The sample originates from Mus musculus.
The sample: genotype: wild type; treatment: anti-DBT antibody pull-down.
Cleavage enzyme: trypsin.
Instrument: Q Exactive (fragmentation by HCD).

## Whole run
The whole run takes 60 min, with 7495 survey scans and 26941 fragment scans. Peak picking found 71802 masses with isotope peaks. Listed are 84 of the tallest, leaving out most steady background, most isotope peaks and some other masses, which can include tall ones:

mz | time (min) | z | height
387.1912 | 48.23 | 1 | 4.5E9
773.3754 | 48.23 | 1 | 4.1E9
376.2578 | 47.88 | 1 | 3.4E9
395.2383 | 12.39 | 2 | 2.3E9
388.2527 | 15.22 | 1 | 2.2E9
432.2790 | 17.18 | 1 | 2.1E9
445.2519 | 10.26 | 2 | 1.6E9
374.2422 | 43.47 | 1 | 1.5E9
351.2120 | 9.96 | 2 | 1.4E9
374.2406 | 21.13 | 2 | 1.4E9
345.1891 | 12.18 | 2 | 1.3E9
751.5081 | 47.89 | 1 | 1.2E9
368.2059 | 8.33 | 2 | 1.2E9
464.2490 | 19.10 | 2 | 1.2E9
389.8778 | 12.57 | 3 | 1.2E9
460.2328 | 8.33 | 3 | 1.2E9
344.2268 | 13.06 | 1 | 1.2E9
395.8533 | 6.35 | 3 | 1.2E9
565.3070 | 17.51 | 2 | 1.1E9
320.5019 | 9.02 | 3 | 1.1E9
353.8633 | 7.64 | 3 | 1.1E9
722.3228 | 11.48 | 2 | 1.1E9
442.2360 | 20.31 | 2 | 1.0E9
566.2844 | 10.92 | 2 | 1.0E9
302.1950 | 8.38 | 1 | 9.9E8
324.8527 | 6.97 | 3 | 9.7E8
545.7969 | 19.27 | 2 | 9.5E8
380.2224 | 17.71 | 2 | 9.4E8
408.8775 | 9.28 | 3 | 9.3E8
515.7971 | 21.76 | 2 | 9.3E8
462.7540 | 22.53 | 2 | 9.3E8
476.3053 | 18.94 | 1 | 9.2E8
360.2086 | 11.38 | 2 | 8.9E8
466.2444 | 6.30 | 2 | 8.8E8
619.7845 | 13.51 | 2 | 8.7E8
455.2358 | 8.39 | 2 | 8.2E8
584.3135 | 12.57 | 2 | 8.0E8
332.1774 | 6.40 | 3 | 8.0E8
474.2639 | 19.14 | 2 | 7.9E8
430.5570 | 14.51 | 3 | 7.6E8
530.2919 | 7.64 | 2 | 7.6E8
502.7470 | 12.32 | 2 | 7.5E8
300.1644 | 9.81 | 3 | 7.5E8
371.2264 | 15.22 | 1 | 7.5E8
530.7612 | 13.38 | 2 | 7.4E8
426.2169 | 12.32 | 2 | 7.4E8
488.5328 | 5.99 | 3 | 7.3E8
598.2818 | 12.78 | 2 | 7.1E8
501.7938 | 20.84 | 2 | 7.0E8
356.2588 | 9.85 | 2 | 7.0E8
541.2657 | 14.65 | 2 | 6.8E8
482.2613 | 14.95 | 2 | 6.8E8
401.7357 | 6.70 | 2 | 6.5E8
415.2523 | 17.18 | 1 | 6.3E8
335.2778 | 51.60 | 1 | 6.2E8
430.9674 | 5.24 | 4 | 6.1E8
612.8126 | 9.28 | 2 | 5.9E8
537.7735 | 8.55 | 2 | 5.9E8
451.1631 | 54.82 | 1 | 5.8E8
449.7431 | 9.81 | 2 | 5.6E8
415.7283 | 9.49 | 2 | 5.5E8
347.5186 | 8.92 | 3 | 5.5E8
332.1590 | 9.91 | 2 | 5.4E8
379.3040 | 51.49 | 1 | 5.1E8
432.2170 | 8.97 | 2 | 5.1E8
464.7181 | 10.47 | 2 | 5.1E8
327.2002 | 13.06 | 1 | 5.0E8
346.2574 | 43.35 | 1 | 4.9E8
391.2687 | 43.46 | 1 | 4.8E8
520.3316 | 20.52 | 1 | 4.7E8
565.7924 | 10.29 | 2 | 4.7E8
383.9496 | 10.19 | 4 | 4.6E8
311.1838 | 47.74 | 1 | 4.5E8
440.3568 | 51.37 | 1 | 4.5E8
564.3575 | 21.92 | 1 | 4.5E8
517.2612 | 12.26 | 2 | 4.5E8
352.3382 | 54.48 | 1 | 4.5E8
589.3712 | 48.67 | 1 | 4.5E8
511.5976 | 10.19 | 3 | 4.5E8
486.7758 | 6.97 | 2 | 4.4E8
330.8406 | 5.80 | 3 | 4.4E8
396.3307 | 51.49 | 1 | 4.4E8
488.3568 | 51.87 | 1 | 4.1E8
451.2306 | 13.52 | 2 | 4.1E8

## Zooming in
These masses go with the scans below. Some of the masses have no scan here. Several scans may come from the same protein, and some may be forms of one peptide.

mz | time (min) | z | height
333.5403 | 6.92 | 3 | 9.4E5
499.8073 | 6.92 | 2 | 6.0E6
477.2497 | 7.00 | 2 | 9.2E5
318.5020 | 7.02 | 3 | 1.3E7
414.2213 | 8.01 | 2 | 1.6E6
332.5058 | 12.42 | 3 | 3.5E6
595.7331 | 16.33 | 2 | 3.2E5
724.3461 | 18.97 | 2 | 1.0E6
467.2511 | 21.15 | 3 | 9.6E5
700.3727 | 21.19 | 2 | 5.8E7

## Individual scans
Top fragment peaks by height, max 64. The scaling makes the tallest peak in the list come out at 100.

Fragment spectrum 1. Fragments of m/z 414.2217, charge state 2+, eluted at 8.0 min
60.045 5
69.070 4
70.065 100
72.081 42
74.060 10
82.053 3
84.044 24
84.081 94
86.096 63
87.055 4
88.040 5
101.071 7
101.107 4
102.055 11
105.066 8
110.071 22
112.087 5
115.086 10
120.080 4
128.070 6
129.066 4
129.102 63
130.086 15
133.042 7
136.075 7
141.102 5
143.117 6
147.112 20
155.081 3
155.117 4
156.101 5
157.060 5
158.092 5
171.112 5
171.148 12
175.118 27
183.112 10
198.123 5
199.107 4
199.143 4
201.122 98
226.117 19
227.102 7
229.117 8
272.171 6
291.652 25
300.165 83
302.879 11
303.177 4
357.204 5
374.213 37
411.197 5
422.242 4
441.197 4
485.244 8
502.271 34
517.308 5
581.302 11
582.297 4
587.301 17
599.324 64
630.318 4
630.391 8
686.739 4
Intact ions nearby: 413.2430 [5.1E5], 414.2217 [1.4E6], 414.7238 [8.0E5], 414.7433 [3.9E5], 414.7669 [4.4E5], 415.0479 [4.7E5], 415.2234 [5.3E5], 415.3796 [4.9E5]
Best candidate: QPVEAGAR
Probability correct: 75%
Alternatives: none found
Assignments: 175.12 y1; 303.18 y3; 374.21 y4; 226.12 b2; 158.09 y1-17; 485.24 y5-18; 101.07 a1; 198.12 a2; 70.07 Imm-P; 72.08 Imm-V; 84.04 Imm-E-18; 102.06 Imm-E; 112.09 Imm-R-17

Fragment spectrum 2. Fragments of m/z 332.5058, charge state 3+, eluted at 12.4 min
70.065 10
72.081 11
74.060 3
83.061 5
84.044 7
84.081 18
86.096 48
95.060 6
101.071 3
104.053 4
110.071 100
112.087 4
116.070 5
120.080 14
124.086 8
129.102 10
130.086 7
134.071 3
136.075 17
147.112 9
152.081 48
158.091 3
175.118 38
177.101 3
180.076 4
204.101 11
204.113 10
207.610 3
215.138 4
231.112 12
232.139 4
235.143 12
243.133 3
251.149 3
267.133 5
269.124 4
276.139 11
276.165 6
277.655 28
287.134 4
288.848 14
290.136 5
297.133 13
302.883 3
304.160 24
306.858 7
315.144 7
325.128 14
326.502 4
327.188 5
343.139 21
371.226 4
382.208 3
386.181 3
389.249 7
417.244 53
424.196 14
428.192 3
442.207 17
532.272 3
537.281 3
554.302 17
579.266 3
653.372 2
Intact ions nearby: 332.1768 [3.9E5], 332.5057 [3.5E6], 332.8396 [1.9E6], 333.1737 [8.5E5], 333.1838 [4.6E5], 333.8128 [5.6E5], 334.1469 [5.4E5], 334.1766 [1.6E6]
Best candidate: [Acetyl]-HYVHLER
Probability correct: 85%
Alternatives: none found
Assignments: 175.12 y1; 304.16 y2; 417.24 y3; 554.30 y4; 277.66 y4^2+; 653.37 y5; 327.19 y5^2+; 180.08 b1; 343.14 b2; 442.21 b3; 579.27 b4; 290.14 b4^2+; 158.09 y1-17; 287.13 y2-17; 537.28 y4-17; 325.13 b2-18; 424.20 b3-18; 152.08 a1; 315.14 a2; 326.50 prec-18^3+; 215.14 internal LE-28; 243.13 internal LE; 251.15 internal HL; 72.08 Imm-V; 84.04 Imm-E-18; 86.10 Imm-L/I; 110.07 Imm-H; 112.09 Imm-R-17; 136.08 Imm-Y

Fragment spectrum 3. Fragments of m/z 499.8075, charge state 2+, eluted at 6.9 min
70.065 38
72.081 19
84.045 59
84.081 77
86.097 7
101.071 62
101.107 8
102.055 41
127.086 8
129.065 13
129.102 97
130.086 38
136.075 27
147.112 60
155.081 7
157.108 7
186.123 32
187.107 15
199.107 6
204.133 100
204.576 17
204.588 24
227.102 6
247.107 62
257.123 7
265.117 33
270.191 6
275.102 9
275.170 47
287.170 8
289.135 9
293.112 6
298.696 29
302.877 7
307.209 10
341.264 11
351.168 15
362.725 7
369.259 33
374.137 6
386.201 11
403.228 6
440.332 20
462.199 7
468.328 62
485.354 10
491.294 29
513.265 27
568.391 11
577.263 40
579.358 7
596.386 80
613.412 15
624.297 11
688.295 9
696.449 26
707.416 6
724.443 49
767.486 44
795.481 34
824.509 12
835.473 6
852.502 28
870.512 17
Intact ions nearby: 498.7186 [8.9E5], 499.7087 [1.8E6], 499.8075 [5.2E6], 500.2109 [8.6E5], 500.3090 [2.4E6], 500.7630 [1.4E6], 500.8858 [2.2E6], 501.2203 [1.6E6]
Best candidate: RLVVQQAGK
Probability correct: 99%
Alternatives: none found
Assignments: 147.11 y1; 204.13 y2; 275.17 y3; 403.23 y4; 270.19 b2; 369.26 b3; 468.33 b4; 596.39 b5; 298.70 b5^2+; 724.44 b6; 362.73 b6^2+; 795.48 b7; 852.50 b8; 129.10 y1-18; 130.09 y1-17; 186.12 y2-18; 187.11 y2-17; 386.20 y4-17; 579.36 b5-17; 707.42 b6-17; 835.47 b8-17; 341.26 a3; 440.33 a4; 568.39 a5; 696.45 a6; 767.49 a7; 824.51 a8; 491.29 prec-17^2+; 129.07 internal AG; 257.12 internal QQ; 72.08 Imm-V; 84.05 Imm-Q-17; 84.08 Imm-K-17; 86.10 Imm-L/I; 101.07 Imm-Q; 101.11 Imm-K

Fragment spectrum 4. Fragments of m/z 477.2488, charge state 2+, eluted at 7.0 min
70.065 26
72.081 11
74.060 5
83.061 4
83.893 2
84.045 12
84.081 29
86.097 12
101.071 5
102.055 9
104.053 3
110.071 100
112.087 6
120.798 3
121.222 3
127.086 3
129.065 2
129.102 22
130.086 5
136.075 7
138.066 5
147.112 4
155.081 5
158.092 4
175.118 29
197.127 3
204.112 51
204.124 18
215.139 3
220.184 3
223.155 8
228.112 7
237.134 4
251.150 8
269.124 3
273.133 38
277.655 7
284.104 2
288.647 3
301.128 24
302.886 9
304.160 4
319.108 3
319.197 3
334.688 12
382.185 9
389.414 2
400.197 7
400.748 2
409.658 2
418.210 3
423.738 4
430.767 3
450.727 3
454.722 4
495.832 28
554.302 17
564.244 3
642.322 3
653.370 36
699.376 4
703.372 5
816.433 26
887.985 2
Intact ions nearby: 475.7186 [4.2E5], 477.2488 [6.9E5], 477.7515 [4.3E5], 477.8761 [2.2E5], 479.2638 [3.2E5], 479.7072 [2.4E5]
Against scan 2, the neutral mass is about 42.01 Da lighter. Recurring here: scan 2's y1, y2, y4, y4^2+ and y5. Shifted by that mass: that scan's b2 to 301.13, b3 to 400.20.
Best candidate: HYVHLER
Probability correct: 98%
Alternatives: none found
Assignments: 175.12 y1; 304.16 y2; 554.30 y4; 277.66 y4^2+; 653.37 y5; 816.43 y6; 301.13 b2; 400.20 b3; 158.09 y1-17; 382.19 b3-18; 273.13 a2; 223.16 internal HL-28; 237.13 internal VH; 251.15 internal HL; 72.08 Imm-V; 84.05 Imm-E-18; 86.10 Imm-L/I; 102.06 Imm-E; 110.07 Imm-H; 112.09 Imm-R-17; 136.08 Imm-Y

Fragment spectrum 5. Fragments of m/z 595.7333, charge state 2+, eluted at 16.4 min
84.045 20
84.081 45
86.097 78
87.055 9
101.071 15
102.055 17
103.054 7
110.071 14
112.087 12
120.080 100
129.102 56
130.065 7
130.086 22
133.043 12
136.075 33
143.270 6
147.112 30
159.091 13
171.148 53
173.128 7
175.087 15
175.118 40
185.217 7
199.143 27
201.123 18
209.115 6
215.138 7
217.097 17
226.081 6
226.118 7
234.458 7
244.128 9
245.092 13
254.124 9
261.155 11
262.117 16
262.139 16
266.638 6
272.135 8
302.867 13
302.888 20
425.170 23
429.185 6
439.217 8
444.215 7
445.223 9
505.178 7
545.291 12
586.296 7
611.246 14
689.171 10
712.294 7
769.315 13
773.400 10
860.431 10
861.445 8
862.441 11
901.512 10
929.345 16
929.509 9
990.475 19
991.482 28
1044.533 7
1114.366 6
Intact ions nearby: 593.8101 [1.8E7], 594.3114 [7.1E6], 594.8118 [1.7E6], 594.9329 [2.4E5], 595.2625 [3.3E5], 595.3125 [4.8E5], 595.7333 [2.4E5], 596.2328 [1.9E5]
Best candidate: FNC[Carbamidomethyl]GTWM[Dioxidation]DK
Probability correct: 85%
Alternatives: FNC[Carbamidomethyl]GTW[Dioxidation]MDK [5%]
The site of the modification is ambiguous.
Assignments, assuming the first: 147.11 y1; 262.14 y2; 425.17 y3; 611.25 y4; 712.29 y5; 769.32 y6; 262.12 b2; 129.10 y1-18; 130.09 y1-17; 244.13 y2-18; 245.09 b2-17; 84.08 Imm-K-17; 87.06 Imm-N; 120.08 Imm-F; 133.04 Imm-C(cam); 159.09 Imm-W

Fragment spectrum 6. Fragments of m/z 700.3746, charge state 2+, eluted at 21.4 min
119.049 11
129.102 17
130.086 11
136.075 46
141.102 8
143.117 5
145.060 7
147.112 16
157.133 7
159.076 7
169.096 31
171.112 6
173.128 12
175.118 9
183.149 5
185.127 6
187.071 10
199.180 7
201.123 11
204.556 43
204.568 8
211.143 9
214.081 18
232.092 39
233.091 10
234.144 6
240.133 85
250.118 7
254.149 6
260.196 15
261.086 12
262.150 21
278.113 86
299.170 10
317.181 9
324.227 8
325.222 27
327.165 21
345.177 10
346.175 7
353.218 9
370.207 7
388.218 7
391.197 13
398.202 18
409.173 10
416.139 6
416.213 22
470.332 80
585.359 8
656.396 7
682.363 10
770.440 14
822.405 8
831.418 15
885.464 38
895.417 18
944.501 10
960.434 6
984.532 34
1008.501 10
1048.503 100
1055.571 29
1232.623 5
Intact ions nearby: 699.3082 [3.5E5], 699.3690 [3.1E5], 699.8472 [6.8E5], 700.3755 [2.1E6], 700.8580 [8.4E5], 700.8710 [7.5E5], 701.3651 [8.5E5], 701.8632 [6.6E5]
Best candidate: SGSLAVDNADPILK
Probability correct: 99%
Alternatives: none found
Assignments: 147.11 y1; 260.20 y2; 470.33 y4; 585.36 y5; 656.40 y6; 770.44 y7; 885.46 y8; 984.53 y9; 1055.57 y10; 145.06 b2; 232.09 b3; 345.18 b4; 416.21 b5; 129.10 y1-18; 130.09 y1-17; 214.08 b3-18; 327.17 b4-18; 398.20 b5-18; 317.18 a4; 388.22 a5; 324.23 internal PIL; 416.14 internal DNAD
Probably co-isolated: YNILGTNTIM[Oxidation]DK/2 at m/z 699.85, with 278.11 b2; 391.20 b3; 409.17 y3; 895.42 y8; 1008.50 y9

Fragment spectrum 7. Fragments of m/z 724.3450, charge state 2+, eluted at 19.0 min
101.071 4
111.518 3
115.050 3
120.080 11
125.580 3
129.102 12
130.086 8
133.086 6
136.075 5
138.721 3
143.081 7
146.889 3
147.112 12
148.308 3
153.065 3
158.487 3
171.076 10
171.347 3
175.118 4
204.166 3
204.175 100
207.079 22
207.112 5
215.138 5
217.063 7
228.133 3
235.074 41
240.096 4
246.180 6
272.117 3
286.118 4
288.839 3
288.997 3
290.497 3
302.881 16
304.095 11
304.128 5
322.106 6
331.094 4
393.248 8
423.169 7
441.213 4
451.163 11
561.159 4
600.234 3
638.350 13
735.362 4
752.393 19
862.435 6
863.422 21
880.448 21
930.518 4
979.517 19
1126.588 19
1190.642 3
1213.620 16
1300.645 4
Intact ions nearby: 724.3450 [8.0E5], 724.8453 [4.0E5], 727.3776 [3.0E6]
Best candidate: M[Oxidation]SSFVQNGSTFVK
Probability correct: 99%
Alternatives: none found
Assignments: 147.11 y1; 246.18 y2; 393.25 y3; 638.35 y6; 752.39 y7; 880.45 y8; 979.52 y9; 1126.59 y10; 1213.62 y11; 1300.65 y12; 235.07 b2; 322.11 b3; 129.10 y1-18; 130.09 y1-17; 735.36 y7-17; 862.44 y8-18; 863.42 y8-17; 171.08 b2-64; 217.06 b2-18; 304.10 b3-18; 451.16 b4-18; 207.08 a2; 228.13 internal VQ; 101.07 Imm-Q; 120.08 Imm-F

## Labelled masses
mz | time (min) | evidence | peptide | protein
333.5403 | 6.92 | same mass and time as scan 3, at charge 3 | RLVVQQAGK | Obscn
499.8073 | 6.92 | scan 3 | RLVVQQAGK | Obscn
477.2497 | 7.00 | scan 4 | HYVHLER | Agl
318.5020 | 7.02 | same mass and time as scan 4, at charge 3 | HYVHLER | Agl
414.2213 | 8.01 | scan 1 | QPVEAGAR (uncertain) | Obscn, if the peptide is right
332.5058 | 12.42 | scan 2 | [Acetyl]-HYVHLER | Agl
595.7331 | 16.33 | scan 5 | FNC[Carbamidomethyl]GTWM[Dioxidation]DK (site uncertain) | Agl
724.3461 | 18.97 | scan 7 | M[Oxidation]SSFVQNGSTFVK | Agl
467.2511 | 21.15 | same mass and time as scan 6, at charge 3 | SGSLAVDNADPILK | Agl
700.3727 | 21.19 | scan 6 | SGSLAVDNADPILK | Agl

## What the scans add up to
- Scans 2, 4, 5, 6 and 7: 4 peptides of Glycogen debranching enzyme (Agl, F8VPN4). These scans cover residues 876-889, 1026-1038, 1254-1262 and 1488-1494 of its 1532 residues.